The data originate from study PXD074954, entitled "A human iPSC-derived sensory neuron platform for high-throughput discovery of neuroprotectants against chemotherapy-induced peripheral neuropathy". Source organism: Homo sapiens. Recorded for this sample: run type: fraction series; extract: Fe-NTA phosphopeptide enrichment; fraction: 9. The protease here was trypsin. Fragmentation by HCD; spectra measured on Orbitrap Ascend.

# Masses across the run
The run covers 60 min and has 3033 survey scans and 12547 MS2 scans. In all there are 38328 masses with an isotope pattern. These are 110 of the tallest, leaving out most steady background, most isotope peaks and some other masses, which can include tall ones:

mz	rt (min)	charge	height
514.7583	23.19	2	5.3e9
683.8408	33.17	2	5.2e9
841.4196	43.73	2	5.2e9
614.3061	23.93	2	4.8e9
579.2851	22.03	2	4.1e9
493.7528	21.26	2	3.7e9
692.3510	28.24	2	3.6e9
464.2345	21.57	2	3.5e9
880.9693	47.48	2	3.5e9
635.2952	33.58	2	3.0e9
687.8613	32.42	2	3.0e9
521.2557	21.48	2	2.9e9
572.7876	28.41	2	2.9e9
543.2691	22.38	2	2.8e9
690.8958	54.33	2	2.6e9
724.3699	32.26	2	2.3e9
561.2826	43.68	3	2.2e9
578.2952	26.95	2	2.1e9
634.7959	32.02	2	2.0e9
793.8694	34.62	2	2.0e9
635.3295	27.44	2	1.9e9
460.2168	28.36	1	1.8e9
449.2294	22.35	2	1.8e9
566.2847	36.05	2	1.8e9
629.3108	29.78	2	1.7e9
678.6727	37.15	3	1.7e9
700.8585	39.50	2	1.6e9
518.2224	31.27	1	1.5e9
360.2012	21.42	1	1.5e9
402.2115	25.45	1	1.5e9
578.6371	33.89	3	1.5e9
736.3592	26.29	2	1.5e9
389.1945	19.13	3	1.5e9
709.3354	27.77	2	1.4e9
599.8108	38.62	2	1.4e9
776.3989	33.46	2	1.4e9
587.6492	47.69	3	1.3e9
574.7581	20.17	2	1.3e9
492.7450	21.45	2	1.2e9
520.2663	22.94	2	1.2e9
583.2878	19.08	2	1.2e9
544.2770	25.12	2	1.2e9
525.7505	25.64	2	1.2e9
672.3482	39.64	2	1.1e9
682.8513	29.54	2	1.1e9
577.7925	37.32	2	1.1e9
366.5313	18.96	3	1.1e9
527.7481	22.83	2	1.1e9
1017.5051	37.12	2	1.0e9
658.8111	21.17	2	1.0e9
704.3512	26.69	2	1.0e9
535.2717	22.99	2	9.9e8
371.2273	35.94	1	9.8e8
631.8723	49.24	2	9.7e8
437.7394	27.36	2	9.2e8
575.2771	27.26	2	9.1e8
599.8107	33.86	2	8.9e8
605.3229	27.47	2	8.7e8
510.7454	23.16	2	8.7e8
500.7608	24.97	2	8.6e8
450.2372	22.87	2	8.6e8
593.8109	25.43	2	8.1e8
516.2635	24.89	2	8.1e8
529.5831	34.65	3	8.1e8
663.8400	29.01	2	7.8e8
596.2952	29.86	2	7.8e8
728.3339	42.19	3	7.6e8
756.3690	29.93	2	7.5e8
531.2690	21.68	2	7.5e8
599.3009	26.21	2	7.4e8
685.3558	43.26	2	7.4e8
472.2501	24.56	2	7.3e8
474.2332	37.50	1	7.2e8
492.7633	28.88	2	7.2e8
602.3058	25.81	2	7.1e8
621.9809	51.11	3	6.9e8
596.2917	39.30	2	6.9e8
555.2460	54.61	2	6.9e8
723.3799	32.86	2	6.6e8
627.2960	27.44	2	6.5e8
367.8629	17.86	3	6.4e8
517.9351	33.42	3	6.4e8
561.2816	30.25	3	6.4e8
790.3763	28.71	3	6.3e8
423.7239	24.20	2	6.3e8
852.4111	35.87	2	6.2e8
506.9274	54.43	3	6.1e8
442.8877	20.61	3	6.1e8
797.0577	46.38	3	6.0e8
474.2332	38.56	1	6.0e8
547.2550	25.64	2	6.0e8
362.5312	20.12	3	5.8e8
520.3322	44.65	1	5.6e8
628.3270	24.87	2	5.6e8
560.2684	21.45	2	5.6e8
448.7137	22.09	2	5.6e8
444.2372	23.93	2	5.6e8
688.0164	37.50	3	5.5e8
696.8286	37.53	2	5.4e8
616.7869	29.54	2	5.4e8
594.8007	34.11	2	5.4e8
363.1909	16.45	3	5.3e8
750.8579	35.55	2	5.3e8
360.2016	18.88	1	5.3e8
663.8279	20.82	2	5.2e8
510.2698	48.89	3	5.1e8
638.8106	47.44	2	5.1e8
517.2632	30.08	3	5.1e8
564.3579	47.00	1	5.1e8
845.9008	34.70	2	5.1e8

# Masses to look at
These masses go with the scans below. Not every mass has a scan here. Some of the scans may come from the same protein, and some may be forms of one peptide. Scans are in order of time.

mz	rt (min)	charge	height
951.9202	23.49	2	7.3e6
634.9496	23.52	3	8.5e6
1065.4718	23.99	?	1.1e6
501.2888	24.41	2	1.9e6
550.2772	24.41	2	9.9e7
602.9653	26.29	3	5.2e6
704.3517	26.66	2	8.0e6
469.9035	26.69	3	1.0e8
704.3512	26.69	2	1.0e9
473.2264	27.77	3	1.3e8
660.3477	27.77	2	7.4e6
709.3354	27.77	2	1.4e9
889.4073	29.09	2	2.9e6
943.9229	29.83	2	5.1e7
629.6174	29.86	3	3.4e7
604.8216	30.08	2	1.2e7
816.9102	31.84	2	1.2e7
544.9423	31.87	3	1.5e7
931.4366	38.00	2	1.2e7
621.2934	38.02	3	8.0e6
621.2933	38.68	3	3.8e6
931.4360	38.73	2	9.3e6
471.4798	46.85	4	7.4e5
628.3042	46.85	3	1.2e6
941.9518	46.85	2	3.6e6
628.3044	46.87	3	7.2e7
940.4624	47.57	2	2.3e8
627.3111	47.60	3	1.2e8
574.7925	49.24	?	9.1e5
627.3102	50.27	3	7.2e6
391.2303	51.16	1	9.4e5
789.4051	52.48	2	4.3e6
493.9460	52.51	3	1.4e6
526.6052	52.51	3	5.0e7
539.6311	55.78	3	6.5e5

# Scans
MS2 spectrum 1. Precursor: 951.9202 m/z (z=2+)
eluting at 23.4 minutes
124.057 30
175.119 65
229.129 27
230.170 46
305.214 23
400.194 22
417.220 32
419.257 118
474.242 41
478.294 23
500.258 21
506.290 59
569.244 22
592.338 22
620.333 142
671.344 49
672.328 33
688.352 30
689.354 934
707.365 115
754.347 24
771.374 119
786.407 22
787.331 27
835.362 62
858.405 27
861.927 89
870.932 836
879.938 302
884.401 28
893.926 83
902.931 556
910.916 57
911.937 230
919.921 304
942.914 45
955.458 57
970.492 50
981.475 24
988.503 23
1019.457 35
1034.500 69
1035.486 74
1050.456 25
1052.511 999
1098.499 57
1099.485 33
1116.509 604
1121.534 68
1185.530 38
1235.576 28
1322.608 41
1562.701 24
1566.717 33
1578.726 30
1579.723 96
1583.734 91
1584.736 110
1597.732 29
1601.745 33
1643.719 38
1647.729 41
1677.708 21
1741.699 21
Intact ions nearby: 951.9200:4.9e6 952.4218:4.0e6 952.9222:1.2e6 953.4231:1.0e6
Shortlist:
  [+304.2071]-NSNS[+79.9663]PPSPSSM[+15.9949]NQR	99%
From: Interferon regulatory factor 2-binding protein 2 (IRF2BP2, Q7Z5L9)
Labelled peaks: y1 175.119, intact tag 305.214, y3-NH3 400.194, y3 417.220, b1 419.257, a2 478.294, y4-CH4SO 500.258, b2 506.290, a3 592.338, b3 620.333, b4-H3PO4 689.354, y7-CH4SO 771.374, b5-H3PO4 786.407, b4 787.331, y8-CH4SO 858.405, precursor-H3PO4++ 902.931, precursor-CH4SO++ 919.921, precursor-H2O++ 942.914, y9-CH4SO 955.458, b7-H3PO4 970.492, y9 1019.457, b7-H2O 1050.456, y10-CH4SO 1052.511, y10-H2O 1098.499, y10-NH3 1099.485, y10 1116.509, y11-H3PO4 1185.530

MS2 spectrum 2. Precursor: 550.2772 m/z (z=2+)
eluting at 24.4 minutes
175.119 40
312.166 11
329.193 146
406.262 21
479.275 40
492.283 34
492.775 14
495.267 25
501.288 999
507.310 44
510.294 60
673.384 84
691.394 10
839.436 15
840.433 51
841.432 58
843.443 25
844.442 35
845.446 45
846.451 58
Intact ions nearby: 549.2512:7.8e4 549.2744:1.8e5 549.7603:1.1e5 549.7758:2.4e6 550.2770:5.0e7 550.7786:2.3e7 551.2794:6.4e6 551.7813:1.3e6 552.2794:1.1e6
Shortlist:
  [+304.2071]-TTPS[+79.9663]PGR	98%
From: Nuclear receptor coactivator 6 (NCOA6, Q14686)
Labelled peaks: y1 175.119, y3-NH3 312.166, y3 329.193, b1 406.262, y5-H3PO4 495.267, precursor-H3PO4++ 501.288, b2 507.310, b4-H3PO4 673.384

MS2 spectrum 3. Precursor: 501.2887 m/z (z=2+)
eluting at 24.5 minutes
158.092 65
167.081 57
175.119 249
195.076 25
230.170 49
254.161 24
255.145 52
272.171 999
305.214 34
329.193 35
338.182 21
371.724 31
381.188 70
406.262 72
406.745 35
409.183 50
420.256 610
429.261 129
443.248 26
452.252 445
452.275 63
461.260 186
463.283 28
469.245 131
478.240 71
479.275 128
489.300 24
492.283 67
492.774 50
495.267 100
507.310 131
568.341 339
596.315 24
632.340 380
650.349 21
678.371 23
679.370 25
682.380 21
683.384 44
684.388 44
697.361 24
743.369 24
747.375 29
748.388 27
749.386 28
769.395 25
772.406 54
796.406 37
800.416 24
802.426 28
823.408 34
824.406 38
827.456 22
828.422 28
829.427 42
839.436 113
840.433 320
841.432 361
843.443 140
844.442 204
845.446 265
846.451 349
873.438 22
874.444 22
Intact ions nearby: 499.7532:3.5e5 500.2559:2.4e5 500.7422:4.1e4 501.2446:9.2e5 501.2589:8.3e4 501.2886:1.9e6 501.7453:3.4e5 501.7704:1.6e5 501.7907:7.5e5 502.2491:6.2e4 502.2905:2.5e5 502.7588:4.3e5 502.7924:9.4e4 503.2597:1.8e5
Shortlist:
  [+304.2071]-TTPS[-18.0106]PGR	40%
From: Nuclear receptor coactivator 6 (NCOA6, Q14686), if the peptide is right
Labelled peaks: y1-NH3 158.092, y1 175.119, intact tag 305.214, y3 329.193, y4-NH3 381.188, b1 406.262, y5-NH3 478.240, b2-H2O 489.300, precursor-H2O++ 492.283, precursor-NH3++ 492.774, y5 495.267, b2 507.310, y6 596.315, b6 827.456

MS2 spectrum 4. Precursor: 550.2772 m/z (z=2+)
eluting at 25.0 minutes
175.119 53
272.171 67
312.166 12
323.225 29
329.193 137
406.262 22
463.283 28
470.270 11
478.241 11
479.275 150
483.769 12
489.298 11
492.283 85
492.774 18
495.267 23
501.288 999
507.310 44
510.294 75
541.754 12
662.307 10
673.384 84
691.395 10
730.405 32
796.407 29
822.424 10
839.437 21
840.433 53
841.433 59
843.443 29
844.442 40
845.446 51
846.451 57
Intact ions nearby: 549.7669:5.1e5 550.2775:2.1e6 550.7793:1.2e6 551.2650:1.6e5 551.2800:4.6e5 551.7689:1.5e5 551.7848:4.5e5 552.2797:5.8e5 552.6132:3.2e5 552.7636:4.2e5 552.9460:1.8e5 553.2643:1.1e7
The same precursor as scan 2. Shared peaks include scan 2's b1, b2, y1 and y3.
Shortlist:
  [+304.2071]-TTPS[+79.9663]PGR	95%
From: Nuclear receptor coactivator 6 (NCOA6, Q14686)
Labelled peaks: y1 175.119, y3-NH3 312.166, y3 329.193, b1 406.262, b2-H2O 489.298, y5-H3PO4 495.267, precursor-H3PO4++ 501.288, b2 507.310, precursor-NH3++ 541.754, b4-H3PO4 673.384

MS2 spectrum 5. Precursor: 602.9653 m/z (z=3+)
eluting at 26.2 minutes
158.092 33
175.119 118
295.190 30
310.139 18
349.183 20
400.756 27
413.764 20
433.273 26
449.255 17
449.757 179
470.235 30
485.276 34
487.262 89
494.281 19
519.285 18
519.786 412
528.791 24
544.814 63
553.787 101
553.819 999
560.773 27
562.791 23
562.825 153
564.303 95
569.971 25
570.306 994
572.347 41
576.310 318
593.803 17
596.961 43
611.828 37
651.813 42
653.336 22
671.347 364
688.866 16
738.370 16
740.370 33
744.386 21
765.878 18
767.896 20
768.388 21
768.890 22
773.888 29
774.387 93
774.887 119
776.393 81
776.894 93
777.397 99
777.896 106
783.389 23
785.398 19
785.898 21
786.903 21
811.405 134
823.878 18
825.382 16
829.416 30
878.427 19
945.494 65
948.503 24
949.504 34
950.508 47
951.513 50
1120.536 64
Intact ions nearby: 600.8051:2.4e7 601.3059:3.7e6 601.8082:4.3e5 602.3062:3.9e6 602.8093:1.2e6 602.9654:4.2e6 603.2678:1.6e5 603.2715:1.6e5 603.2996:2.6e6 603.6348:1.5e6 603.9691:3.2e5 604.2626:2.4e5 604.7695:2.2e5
Shortlist: no peptide assigned

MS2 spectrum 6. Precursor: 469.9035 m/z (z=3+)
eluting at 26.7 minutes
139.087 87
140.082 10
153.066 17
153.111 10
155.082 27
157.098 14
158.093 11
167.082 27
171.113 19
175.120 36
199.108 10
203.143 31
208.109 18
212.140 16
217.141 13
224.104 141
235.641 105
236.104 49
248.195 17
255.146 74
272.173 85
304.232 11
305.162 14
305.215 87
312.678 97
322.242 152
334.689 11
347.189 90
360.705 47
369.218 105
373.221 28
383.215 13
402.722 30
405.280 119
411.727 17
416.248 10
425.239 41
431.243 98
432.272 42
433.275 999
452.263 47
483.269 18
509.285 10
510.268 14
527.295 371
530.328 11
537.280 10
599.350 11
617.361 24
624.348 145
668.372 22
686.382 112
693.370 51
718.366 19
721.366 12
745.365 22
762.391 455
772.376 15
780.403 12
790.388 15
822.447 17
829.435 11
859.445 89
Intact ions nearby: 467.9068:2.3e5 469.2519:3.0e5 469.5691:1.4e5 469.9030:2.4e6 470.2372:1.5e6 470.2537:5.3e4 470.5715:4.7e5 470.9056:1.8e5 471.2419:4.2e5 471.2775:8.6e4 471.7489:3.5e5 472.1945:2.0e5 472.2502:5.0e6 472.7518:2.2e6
Shortlist:
  [+304.2071]-QPSS[+79.9663]PGPTPR	98%
From: Alpha-1-syntrophin (SNTA1, Q13424)
Labelled peaks: int(PG) 155.082, y1-NH3 158.093, int(PT-CO) 171.113, y1 175.120, int(PT) 199.108, y4++ 235.641, y2-NH3 255.146, y2 272.173, intact tag 305.215, y6++ 312.678, y7-H3PO4++ 347.189, y3 373.221, a1 405.280, b1 433.275, y4-H2O 452.263, y5-H2O 509.285, y5-NH3 510.268, y5 527.295, b2 530.328, b3-H2O 599.350, b3 617.361, y6 624.348, b4-H3PO4 686.382, y7-H3PO4 693.370, y8-H3PO4 780.403

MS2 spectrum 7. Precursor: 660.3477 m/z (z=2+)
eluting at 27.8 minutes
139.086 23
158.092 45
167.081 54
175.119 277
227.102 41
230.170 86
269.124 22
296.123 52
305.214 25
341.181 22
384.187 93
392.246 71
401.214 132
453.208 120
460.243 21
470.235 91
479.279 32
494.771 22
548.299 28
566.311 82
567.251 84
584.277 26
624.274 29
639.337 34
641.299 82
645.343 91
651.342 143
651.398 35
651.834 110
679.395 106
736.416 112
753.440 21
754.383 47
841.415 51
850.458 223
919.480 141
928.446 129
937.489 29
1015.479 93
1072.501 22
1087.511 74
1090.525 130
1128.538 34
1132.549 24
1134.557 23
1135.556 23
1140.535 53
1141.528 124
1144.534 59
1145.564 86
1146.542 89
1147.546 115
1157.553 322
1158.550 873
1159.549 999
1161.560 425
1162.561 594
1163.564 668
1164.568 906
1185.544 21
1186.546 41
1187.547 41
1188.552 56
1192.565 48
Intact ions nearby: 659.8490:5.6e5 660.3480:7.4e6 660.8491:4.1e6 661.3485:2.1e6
Shortlist:
  [+304.2071]-SSSLGNS[-18.0106]PER	90%
From: Alpha-tubulin N-acetyltransferase 1 (ATAT1, Q5SQI0)
Labelled peaks: y1-NH3 158.092, y1 175.119, int(S[-18.0106]PE) 296.123, intact tag 305.214, y3-NH3 384.187, b1 392.246, y3 401.214, y4-NH3 453.208, y4 470.235, b2 479.279, b3-H2O 548.299, b3 566.311, y5-NH3 567.251, y5 584.277, y6-NH3 624.274, y6 641.299, precursor-H2O++ 651.342, a4 651.398, precursor-NH3++ 651.834, b4 679.395, b5 736.416, y7 754.383, y8 841.415, b6 850.458, b7 919.480, y9 928.446, b9-NH3 1128.538, b9 1145.564

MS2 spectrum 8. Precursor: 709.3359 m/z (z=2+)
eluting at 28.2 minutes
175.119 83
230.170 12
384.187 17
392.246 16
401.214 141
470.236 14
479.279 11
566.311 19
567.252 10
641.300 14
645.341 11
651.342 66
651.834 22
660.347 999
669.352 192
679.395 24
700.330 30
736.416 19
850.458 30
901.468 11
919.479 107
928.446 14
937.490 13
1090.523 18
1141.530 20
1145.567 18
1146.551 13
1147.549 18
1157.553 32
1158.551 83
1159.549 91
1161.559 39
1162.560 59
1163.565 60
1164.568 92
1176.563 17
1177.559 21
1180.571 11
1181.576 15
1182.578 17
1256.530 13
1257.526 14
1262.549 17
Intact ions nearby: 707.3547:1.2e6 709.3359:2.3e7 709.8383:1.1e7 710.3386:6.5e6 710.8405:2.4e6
Relative to scan 7, the neutral mass is about 97.98 Da heavier. The peaks in common include that scan's b1, b2, b3, b4, b5, b6, y1 and y3.
Shortlist:
  [+304.2071]-SSSLGNS[+79.9663]PER	99%
From: Alpha-tubulin N-acetyltransferase 1 (ATAT1, Q5SQI0)
Labelled peaks: y1 175.119, y3-NH3 384.187, b1 392.246, y3 401.214, y4-H3PO4 470.236, b2 479.279, b3 566.311, y6-H3PO4 641.300, precursor-H3PO4++ 660.347, b4 679.395, precursor-H2O++ 700.330, b5 736.416, b6 850.458, b7-H3PO4 919.479, y9-H3PO4 928.446, b9-H3PO4 1145.567

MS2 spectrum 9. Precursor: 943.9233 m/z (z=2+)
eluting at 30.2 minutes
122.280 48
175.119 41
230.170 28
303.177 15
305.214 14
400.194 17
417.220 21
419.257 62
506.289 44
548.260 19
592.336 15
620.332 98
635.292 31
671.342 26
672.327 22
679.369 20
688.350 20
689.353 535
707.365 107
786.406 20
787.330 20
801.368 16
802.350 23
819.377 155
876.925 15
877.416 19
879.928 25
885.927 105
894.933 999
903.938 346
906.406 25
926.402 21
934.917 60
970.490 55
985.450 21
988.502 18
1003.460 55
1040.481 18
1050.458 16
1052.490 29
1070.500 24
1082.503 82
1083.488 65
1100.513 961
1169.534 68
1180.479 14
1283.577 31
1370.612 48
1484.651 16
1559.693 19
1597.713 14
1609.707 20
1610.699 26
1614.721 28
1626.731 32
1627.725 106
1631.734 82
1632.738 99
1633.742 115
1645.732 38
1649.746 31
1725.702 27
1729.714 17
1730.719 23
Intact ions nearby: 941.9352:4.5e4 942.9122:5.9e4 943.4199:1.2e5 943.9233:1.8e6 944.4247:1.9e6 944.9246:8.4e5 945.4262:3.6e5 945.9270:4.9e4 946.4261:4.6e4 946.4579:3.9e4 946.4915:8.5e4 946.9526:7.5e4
Relative to scan 1, the neutral mass is about 15.99 Da lighter. Shared peaks include scan 1's b1, b2, b3, b4, y1 and y3. Moved by the same mass: that scan's y9 to 1003.460, y10 to 1100.513.
Shortlist:
  [+304.2071]-NSNS[+79.9663]PPSPSSMNQR	99%
From: Interferon regulatory factor 2-binding protein 2 (IRF2BP2, Q7Z5L9)
Labelled peaks: y1 175.119, y2 303.177, intact tag 305.214, y3-NH3 400.194, y3 417.220, b1 419.257, b2 506.289, y4 548.260, a3 592.336, b3 620.332, y5 635.292, b4-H3PO4 689.353, b5-H3PO4 786.406, b4 787.330, y7-H2O 801.368, y7-NH3 802.350, y7 819.377, precursor-H3PO4++ 894.933, y8 906.406, precursor-H2O++ 934.917, b7-H3PO4 970.490, y9-H2O 985.450, y9 1003.460, b7-H2O 1050.458, y10-H2O 1082.503, y10-NH3 1083.488, y10 1100.513, y11-H3PO4 1169.534, y12-H3PO4 1283.577, y13-H3PO4 1370.612

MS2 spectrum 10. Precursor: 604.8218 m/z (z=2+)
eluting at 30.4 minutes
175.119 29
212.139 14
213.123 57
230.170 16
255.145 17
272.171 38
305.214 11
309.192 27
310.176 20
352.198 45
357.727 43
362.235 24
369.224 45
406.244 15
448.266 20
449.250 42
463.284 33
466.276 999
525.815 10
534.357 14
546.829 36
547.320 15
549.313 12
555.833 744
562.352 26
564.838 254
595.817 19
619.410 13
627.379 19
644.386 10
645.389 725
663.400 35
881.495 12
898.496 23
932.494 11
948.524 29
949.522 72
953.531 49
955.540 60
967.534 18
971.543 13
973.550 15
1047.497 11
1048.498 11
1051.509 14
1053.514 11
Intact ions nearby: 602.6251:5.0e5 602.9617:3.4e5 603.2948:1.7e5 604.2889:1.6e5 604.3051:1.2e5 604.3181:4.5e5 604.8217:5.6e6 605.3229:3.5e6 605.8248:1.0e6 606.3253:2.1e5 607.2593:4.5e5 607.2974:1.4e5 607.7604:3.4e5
Shortlist:
  [+304.2071]-GTVT[+79.9663]PPPR	99%
From: Tyrosine-protein kinase ABL1 (ABL1, P00519)
Labelled peaks: y1 175.119, y2-NH3 255.145, y2 272.171, intact tag 305.214, y3-NH3 352.198, b1 362.235, y3 369.224, y4-H2O 448.266, y4-NH3 449.250, b2 463.284, y4 466.276, a3 534.357, y5-H3PO4 549.313, precursor-H3PO4++ 555.833, b3 562.352, precursor-H2O++ 595.817, b4-H3PO4 645.389

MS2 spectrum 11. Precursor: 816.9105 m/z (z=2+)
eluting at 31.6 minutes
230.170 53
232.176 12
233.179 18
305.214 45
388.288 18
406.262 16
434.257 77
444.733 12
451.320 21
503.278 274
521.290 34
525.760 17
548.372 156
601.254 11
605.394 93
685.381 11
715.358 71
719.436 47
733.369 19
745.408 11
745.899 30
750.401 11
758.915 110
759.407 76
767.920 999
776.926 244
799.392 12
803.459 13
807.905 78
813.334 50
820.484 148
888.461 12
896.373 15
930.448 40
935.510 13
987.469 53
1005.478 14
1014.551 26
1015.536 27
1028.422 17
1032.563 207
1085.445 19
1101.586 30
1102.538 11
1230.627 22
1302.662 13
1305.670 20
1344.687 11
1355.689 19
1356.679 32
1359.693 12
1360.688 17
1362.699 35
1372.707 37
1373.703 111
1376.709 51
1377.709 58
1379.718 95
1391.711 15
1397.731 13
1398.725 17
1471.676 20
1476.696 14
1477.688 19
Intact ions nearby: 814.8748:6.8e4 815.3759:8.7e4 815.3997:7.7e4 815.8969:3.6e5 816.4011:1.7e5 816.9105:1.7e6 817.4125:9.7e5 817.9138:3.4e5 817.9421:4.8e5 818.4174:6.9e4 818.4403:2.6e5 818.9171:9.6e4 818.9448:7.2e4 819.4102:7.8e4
Shortlist:
  [+304.2071]-ES[+79.9663]PDTNGPK[+304.2071]	99%
From: A-kinase anchor protein 12 (AKAP12, Q02952)
Labelled peaks: intact tag 305.214, a1 406.262, b1 434.257, y1 451.320, b2-H3PO4 503.278, y2 548.372, b2 601.254, y3 605.394, b4-H3PO4 715.358, y4 719.436, precursor-H3PO4++ 767.920, y5-NH3 803.459, precursor-H2O++ 807.905, b4 813.334, y5 820.484, b5-H2O 896.373, b6-H3PO4 930.448, y6 935.510, b7-H3PO4 987.469, y7-H2O 1014.551, y7-NH3 1015.536, b6 1028.422, y7 1032.563, b7 1085.445, y8-H3PO4 1101.586

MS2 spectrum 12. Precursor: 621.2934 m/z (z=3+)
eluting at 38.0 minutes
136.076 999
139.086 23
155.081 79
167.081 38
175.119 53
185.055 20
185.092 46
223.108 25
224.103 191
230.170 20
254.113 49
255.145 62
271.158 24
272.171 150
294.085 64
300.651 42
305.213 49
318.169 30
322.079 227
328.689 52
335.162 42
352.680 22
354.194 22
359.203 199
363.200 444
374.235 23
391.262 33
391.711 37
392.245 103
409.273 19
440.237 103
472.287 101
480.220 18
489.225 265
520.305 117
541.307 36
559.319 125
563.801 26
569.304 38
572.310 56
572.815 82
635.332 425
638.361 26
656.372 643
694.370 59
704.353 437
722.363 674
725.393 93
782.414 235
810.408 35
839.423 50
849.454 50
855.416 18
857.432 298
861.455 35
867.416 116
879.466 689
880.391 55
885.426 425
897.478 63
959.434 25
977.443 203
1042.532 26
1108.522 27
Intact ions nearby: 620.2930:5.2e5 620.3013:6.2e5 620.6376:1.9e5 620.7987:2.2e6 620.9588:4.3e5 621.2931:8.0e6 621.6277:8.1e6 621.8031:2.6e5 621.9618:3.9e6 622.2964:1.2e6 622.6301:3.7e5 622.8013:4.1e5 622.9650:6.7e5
Shortlist:
  [+304.2071]-SQDSYPGS[+79.9663]PSLSPR	99%
From: Ran-binding protein 10 (RANBP10, Q6VN20)
Labelled peaks: immonium Y 136.076, int(PG) 155.081, int(PS-H2O) 167.081, y1 175.119, int(PS) 185.092, y2-NH3 255.145, y5-H2O++ 271.158, y2 272.171, intact tag 305.213, int(PGS[+79.9663]) 322.079, y6++ 328.689, y3 359.203, y7-H3PO4++ 363.200, y8-H3PO4++ 391.711, b1 392.245, y9-H3PO4++ 440.237, y4 472.287, y9-H2O++ 480.220, y9++ 489.225, b2 520.305, y5-H2O 541.307, y5 559.319, b3 635.332, y6-H2O 638.361, y6 656.372, a4 694.370, b4-H2O 704.353, b4 722.363, y7-H3PO4 725.393, y8-H3PO4 782.414, a5 857.432, b5-H2O 867.416, y9-H3PO4 879.466, y8 880.391, b5 885.426, y9-H2O 959.434, y9 977.443, y10-H3PO4 1042.532, b8-H3PO4 1108.522

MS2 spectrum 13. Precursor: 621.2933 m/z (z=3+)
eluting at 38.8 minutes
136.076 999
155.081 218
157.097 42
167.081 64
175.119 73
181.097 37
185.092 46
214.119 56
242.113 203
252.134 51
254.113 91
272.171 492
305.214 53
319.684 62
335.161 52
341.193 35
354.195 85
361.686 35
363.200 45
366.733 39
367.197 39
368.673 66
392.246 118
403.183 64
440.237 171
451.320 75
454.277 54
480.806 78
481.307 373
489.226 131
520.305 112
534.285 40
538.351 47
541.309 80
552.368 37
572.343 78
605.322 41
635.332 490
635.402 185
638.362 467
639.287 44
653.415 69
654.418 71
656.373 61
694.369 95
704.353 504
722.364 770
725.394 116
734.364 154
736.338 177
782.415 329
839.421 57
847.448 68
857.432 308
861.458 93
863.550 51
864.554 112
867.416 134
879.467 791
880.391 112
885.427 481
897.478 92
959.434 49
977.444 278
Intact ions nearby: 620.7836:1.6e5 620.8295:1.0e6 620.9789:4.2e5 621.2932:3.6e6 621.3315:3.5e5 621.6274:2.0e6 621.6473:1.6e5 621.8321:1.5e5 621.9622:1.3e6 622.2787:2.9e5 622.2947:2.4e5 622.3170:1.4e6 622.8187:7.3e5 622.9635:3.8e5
Same precursor as scan 12. A modification may sit on another residue here, which would move the fragments between the two sites. The peaks in common include that scan's b3, b4, b5, y1, y2, y8, y9 and y9++.
Shortlist:
  [+304.2071]-SQDSYPGSPSLS[+79.9663]PR	98%
From: Ran-binding protein 10 (RANBP10, Q6VN20)
Labelled peaks: immonium Y 136.076, int(PG) 155.081, int(SP-CO) 157.097, int(SP-H2O) 167.081, y1 175.119, int(SP) 185.092, int(PGS) 242.113, y2 272.171, intact tag 305.214, y6-H3PO4++ 319.684, y3-H3PO4 341.193, y7-H3PO4++ 363.200, y6++ 368.673, b1 392.246, y7-H2O++ 403.183, y9-H3PO4++ 440.237, y4-H3PO4 454.277, y9++ 489.226, b2 520.305, y5-H3PO4 541.309, b3 635.332, y6-H3PO4 638.362, y5 639.287, a4 694.369, b4-H2O 704.353, b4 722.364, y7-H3PO4 725.394, y6 736.338, y8-H3PO4 782.415, a5 857.432, b5-H2O 867.416, y9-H3PO4 879.467, y8 880.391, b5 885.427, y9-H2O 959.434, y9 977.444

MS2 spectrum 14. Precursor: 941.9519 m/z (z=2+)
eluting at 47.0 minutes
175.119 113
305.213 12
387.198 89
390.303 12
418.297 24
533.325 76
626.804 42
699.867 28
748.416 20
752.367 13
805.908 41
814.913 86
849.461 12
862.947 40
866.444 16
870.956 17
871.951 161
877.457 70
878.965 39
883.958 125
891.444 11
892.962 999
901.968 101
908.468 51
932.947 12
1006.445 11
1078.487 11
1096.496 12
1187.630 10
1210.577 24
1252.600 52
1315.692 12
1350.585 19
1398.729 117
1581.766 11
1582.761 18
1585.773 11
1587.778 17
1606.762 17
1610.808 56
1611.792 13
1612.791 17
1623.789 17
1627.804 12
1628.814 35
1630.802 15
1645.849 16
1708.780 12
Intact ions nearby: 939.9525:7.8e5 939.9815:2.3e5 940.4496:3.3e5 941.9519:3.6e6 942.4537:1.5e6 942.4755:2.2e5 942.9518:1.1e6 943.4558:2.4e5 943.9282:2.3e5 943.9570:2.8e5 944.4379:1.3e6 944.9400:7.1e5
Shortlist:
  [+304.2071]-LDSQEPGRQT[+79.9663]PDR	99%
From: Uncharacterized protein CXorf38 (CXorf38, Q8TB03)
Labelled peaks: y1 175.119, intact tag 305.213, y3 387.198, a1 390.303, b1 418.297, b2 533.325, y11-H3PO4++ 626.804, b10-H3PO4++ 699.867, b4 748.416, b12-H3PO4++ 805.908, a5 849.461, b5 877.457, precursor-H3PO4++ 892.962, y8-H3PO4 908.468, precursor-H2O++ 932.947, y8 1006.445, b8 1187.630, y11-H3PO4 1252.600, b9 1315.692, y11 1350.585, b10-H3PO4 1398.729, b12-H3PO4 1610.808, b12 1708.780

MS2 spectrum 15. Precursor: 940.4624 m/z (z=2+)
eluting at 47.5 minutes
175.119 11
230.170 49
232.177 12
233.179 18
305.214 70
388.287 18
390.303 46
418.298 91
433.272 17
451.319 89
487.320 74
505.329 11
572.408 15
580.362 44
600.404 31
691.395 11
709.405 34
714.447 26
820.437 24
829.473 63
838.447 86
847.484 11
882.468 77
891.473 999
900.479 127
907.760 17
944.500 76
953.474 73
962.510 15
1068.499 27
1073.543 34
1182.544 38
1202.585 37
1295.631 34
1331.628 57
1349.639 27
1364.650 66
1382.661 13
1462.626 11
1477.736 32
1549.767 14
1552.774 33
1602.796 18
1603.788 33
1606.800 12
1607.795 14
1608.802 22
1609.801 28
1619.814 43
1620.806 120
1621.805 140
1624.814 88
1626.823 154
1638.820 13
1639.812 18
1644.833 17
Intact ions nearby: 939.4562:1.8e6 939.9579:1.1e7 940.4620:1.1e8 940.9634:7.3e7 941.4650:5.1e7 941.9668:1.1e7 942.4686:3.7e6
Shortlist:
  [+304.2071]-IS[+79.9663]LNDDEEEK[+304.2071]	99%
From: Adhesion G protein-coupled receptor B3 (ADGRB3, O60242)
Labelled peaks: intact tag 305.214, a1 390.303, b1 418.298, y1 451.319, b2-H3PO4 487.320, y2 580.362, b3-H3PO4 600.404, y3-H2O 691.395, y3 709.405, b4-H3PO4 714.447, y4-H2O 820.437, b5-H3PO4 829.473, y4 838.447, precursor-H3PO4++ 891.473, b6-H3PO4 944.500, y5 953.474, y6 1068.499, b7-H3PO4 1073.543, y7 1182.544, b8-H3PO4 1202.585, y8 1295.631, b9-H3PO4 1331.628, y9-H3PO4 1364.650, y9 1462.626

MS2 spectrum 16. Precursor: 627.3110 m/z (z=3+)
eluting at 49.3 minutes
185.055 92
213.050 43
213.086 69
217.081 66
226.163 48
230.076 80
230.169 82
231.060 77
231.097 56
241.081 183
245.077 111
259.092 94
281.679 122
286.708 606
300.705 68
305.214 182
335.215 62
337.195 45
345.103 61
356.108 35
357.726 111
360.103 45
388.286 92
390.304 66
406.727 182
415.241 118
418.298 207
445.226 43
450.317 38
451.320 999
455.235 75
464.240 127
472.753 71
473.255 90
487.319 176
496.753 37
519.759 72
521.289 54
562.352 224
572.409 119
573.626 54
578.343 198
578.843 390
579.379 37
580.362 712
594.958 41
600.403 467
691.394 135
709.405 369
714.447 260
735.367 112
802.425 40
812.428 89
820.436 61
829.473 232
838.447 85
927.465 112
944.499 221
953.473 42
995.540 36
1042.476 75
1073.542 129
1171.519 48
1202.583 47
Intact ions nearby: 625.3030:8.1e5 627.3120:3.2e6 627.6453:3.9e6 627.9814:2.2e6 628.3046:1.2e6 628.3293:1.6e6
The same neutral mass as scan 15, in a different charge state, but 2 min later. Recurring here: that scan's b1, y1, y2, y3, y4 and y5.
Shortlist:
  [+304.2071]-IS[+79.9663]LNDDEEEK[+304.2071]	99%
From: Adhesion G protein-coupled receptor B3 (ADGRB3, O60242)
Labelled peaks: int(DE-CO) 217.081, y1++ 226.163, int(ND) 230.076, int(DD) 231.060, int(EE-CO) 231.097, int(EE-H2O) 241.081, int(DE) 245.077, int(EE) 259.092, y2-H2O++ 281.679, intact tag 305.214, int(NDD) 345.103, int(DDE) 360.103, a1 390.304, b1 418.298, y1 451.320, b2-H3PO4 487.319, y2-H2O 562.352, y2 580.362, b3-H3PO4 600.403, y3-H2O 691.394, y3 709.405, b4-H3PO4 714.447, b4 812.428, y4-H2O 820.436, b5-H3PO4 829.473, y4 838.447, b6-H3PO4 944.499, y5 953.473, b6 1042.476, b7-H3PO4 1073.542, b7 1171.519, b8-H3PO4 1202.583

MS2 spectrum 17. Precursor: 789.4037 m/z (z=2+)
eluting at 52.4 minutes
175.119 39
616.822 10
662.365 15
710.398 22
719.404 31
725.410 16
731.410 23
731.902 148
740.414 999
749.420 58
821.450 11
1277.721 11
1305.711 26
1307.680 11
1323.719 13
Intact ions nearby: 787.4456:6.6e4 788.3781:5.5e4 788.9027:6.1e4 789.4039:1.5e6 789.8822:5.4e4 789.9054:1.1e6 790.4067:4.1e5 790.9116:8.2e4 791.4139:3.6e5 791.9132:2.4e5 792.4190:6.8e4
Shortlist:
  [+304.2071]-S[+79.9663]RELYLQER	90%
From: Isoform 2 of 1-phosphatidylinositol 4,5-bisphosphate phosphodiesterase delta-1 (PLCD1, P51178-2)
Labelled peaks: y1 175.119, precursor-H3PO4++ 740.414, y6 821.450, b8-H3PO4 1305.711

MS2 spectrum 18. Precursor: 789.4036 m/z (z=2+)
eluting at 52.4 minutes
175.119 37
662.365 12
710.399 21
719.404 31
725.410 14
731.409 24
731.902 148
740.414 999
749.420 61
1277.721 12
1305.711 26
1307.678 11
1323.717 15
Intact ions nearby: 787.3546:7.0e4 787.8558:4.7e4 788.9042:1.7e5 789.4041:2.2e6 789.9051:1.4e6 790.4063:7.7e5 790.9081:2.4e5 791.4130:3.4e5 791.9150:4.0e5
Shortlist:
  [+304.2071]-S[+79.9663]RELYLQER	60%
From: Isoform 2 of 1-phosphatidylinositol 4,5-bisphosphate phosphodiesterase delta-1 (PLCD1, P51178-2), if the peptide is right
Labelled peaks: y1 175.119, precursor-H3PO4++ 740.414, b8-H3PO4 1305.711

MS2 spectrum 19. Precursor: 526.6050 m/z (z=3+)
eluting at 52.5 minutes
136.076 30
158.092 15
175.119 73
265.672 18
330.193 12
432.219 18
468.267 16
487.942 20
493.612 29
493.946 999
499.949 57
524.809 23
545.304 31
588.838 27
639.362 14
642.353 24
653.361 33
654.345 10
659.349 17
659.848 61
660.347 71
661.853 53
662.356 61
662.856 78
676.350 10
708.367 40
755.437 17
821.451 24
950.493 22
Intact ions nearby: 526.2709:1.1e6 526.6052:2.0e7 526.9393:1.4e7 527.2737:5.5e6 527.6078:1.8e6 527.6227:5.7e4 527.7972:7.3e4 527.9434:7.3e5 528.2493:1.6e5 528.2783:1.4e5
Shortlist:
  [+304.2071]-S[+79.9663]RELYLQER	99%
From: Isoform 2 of 1-phosphatidylinositol 4,5-bisphosphate phosphodiesterase delta-1 (PLCD1, P51178-2)
Labelled peaks: immonium Y 136.076, y1-NH3 158.092, y1 175.119, b2-H3PO4++ 265.672, b3-H3PO4++ 330.193, y3 432.219, b5-H3PO4++ 468.267, precursor-H3PO4+++ 493.946, b6-H3PO4++ 524.809, y4 545.304, b7-H3PO4++ 588.838, b8-H3PO4++ 653.361, y5 708.367, y6 821.451, y7 950.493

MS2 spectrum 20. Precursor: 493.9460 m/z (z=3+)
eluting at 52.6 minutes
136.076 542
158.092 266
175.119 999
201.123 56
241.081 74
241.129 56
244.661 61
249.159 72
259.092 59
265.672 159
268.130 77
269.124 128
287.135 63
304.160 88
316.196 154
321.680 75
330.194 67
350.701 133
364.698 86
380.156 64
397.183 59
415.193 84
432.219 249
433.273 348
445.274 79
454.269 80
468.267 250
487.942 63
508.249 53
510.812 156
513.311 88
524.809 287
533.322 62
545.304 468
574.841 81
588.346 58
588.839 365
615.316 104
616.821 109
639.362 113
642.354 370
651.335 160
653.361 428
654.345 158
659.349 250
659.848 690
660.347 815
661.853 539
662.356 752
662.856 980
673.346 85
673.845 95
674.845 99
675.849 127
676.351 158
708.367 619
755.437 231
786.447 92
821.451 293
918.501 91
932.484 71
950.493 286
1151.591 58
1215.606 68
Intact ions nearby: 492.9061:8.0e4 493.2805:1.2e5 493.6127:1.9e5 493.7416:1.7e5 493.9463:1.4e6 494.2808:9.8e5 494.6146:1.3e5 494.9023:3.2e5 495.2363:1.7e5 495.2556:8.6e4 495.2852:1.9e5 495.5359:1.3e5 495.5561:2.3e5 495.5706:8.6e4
Against scan 19, this peptide measures about 97.98 Da lighter. Shared peaks include scan 19's y1, y3, y4, y5, y6 and y7.
Shortlist:
  [+304.2071]-S[-18.0106]RELYLQER	90%
From: Isoform 2 of 1-phosphatidylinositol 4,5-bisphosphate phosphodiesterase delta-1 (PLCD1, P51178-2)
Labelled peaks: immonium Y 136.076, y1-NH3 158.092, y1 175.119, b2++ 265.672, y2-NH3 287.135, y2 304.160, b3-NH3++ 321.680, b3++ 330.194, y3-NH3 415.193, y3 432.219, b5++ 468.267, precursor-H2O+++ 487.942, b2-NH3 513.311, b6++ 524.809, y4 545.304, b7++ 588.839, b3-NH3 642.354, b8++ 653.361, y5 708.367, b4-NH3 755.437, y6 821.451, b5-NH3 918.501, y7-H2O 932.484, y7 950.493

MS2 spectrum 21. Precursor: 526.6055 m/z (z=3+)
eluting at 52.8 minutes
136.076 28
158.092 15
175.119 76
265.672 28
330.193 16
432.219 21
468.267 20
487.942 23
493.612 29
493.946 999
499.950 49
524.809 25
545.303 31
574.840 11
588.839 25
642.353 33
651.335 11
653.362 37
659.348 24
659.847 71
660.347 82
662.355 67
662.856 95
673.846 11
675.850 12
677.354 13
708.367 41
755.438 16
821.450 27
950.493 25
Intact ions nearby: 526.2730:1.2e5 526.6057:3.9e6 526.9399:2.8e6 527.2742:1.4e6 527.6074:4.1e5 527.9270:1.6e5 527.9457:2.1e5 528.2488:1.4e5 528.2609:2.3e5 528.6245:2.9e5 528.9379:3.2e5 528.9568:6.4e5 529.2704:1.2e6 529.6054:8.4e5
The same precursor as scan 19 and at about the same time. Recurring here: scan 19's y1, y3, y4, y5, y6 and y7.
Shortlist:
  [+304.2071]-S[+79.9663]RELYLQER	99%
From: Isoform 2 of 1-phosphatidylinositol 4,5-bisphosphate phosphodiesterase delta-1 (PLCD1, P51178-2)
Labelled peaks: immonium Y 136.076, y1-NH3 158.092, y1 175.119, b2-H3PO4++ 265.672, b3-H3PO4++ 330.193, y3 432.219, b5-H3PO4++ 468.267, precursor-H3PO4+++ 493.946, b6-H3PO4++ 524.809, y4 545.303, b7-H3PO4++ 588.839, b8-H3PO4++ 653.362, y5 708.367, y6 821.450, y7 950.493

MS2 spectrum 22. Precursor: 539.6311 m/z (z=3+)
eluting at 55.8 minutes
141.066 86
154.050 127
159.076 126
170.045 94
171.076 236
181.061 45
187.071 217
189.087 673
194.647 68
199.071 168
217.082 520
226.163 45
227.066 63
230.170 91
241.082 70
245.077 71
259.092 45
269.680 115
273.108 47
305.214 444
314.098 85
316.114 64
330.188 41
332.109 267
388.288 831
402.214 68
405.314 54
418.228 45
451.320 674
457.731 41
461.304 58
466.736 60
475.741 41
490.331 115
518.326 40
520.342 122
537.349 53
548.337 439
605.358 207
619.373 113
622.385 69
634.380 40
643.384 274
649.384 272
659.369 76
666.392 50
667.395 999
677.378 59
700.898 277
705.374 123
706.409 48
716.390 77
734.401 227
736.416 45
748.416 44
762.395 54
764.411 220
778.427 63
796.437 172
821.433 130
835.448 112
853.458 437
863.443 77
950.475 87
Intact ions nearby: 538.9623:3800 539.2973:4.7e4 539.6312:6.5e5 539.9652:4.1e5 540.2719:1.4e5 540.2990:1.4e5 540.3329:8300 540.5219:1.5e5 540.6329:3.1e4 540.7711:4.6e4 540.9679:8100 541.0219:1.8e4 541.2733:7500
Shortlist:
  [+304.2071]-ATWTDAESK[+304.2071]	25%
From: Ankyrin repeat domain-containing protein 53 (ANKRD53, Q8N9V6), if the peptide is right
Labelled peaks: y1++ 226.163, y2++ 269.680, intact tag 305.214, int(DAE) 316.114, y5-H2O++ 418.228, y1 451.320, y2-H2O 520.342, y3-H2O 649.384, y3 667.395, y5-H2O 835.448, y5 853.458

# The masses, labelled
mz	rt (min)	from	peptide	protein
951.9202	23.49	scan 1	[+304.2071]-NSNS[+79.9663]PPSPSSM[+15.9949]NQR	IRF2BP2
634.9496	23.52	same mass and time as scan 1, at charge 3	[+304.2071]-NSNS[+79.9663]PPSPSSM[+15.9949]NQR	IRF2BP2
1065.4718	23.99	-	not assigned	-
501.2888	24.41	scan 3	[+304.2071]-TTPS[-18.0106]PGR (only a guess)	NCOA6, if the peptide is right
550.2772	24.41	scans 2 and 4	[+304.2071]-TTPS[+79.9663]PGR	NCOA6
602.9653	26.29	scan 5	not assigned	-
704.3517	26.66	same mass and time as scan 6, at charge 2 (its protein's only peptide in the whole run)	[+304.2071]-QPSS[+79.9663]PGPTPR	SNTA1 (rests on one peptide)
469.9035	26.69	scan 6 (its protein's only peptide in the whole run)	[+304.2071]-QPSS[+79.9663]PGPTPR	SNTA1 (rests on one peptide)
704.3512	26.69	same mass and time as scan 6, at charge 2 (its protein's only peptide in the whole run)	[+304.2071]-QPSS[+79.9663]PGPTPR	SNTA1 (rests on one peptide)
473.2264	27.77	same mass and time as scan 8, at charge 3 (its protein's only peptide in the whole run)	[+304.2071]-SSSLGNS[+79.9663]PER	ATAT1 (rests on one peptide)
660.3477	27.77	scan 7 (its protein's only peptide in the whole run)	[+304.2071]-SSSLGNS[-18.0106]PER	ATAT1 (rests on one peptide)
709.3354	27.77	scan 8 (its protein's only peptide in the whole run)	[+304.2071]-SSSLGNS[+79.9663]PER	ATAT1 (rests on one peptide)
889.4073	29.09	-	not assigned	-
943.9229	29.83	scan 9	[+304.2071]-NSNS[+79.9663]PPSPSSMNQR	IRF2BP2
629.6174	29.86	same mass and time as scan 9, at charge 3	[+304.2071]-NSNS[+79.9663]PPSPSSMNQR	IRF2BP2
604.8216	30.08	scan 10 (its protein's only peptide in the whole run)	[+304.2071]-GTVT[+79.9663]PPPR	ABL1 (rests on one peptide)
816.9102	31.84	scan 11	[+304.2071]-ES[+79.9663]PDTNGPK[+304.2071]	AKAP12
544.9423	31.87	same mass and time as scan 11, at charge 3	[+304.2071]-ES[+79.9663]PDTNGPK[+304.2071]	AKAP12
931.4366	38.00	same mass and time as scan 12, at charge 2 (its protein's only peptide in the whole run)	[+304.2071]-SQDSYPGS[+79.9663]PSLSPR	RANBP10 (rests on one peptide)
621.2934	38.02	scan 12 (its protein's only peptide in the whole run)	[+304.2071]-SQDSYPGS[+79.9663]PSLSPR	RANBP10 (rests on one peptide)
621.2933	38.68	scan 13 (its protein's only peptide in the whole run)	[+304.2071]-SQDSYPGSPSLS[+79.9663]PR	RANBP10 (rests on one peptide)
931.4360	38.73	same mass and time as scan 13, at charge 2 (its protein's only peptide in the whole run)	[+304.2071]-SQDSYPGSPSLS[+79.9663]PR	RANBP10 (rests on one peptide)
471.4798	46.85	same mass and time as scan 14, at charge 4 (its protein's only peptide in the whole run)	[+304.2071]-LDSQEPGRQT[+79.9663]PDR	CXorf38 (rests on one peptide)
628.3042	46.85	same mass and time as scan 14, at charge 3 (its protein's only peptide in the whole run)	[+304.2071]-LDSQEPGRQT[+79.9663]PDR	CXorf38 (rests on one peptide)
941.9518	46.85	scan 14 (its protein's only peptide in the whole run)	[+304.2071]-LDSQEPGRQT[+79.9663]PDR	CXorf38 (rests on one peptide)
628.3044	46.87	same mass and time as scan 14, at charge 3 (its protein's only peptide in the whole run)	[+304.2071]-LDSQEPGRQT[+79.9663]PDR	CXorf38 (rests on one peptide)
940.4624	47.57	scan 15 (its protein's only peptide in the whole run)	[+304.2071]-IS[+79.9663]LNDDEEEK[+304.2071]	ADGRB3 (rests on one peptide)
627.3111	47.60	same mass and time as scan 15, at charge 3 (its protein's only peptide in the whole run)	[+304.2071]-IS[+79.9663]LNDDEEEK[+304.2071]	ADGRB3 (rests on one peptide)
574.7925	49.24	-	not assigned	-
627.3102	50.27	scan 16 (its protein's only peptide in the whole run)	[+304.2071]-IS[+79.9663]LNDDEEEK[+304.2071]	ADGRB3 (rests on one peptide)
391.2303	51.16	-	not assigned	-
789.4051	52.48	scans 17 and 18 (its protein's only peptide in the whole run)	[+304.2071]-S[+79.9663]RELYLQER	PLCD1 (rests on one peptide)
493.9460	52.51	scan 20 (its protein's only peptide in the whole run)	[+304.2071]-S[-18.0106]RELYLQER	PLCD1 (rests on one peptide)
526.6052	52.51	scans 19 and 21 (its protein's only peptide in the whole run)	[+304.2071]-S[+79.9663]RELYLQER	PLCD1 (rests on one peptide)
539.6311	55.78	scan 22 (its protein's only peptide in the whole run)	[+304.2071]-ATWTDAESK[+304.2071] (only a guess)	ANKRD53, if the peptide is right (rests on one peptide)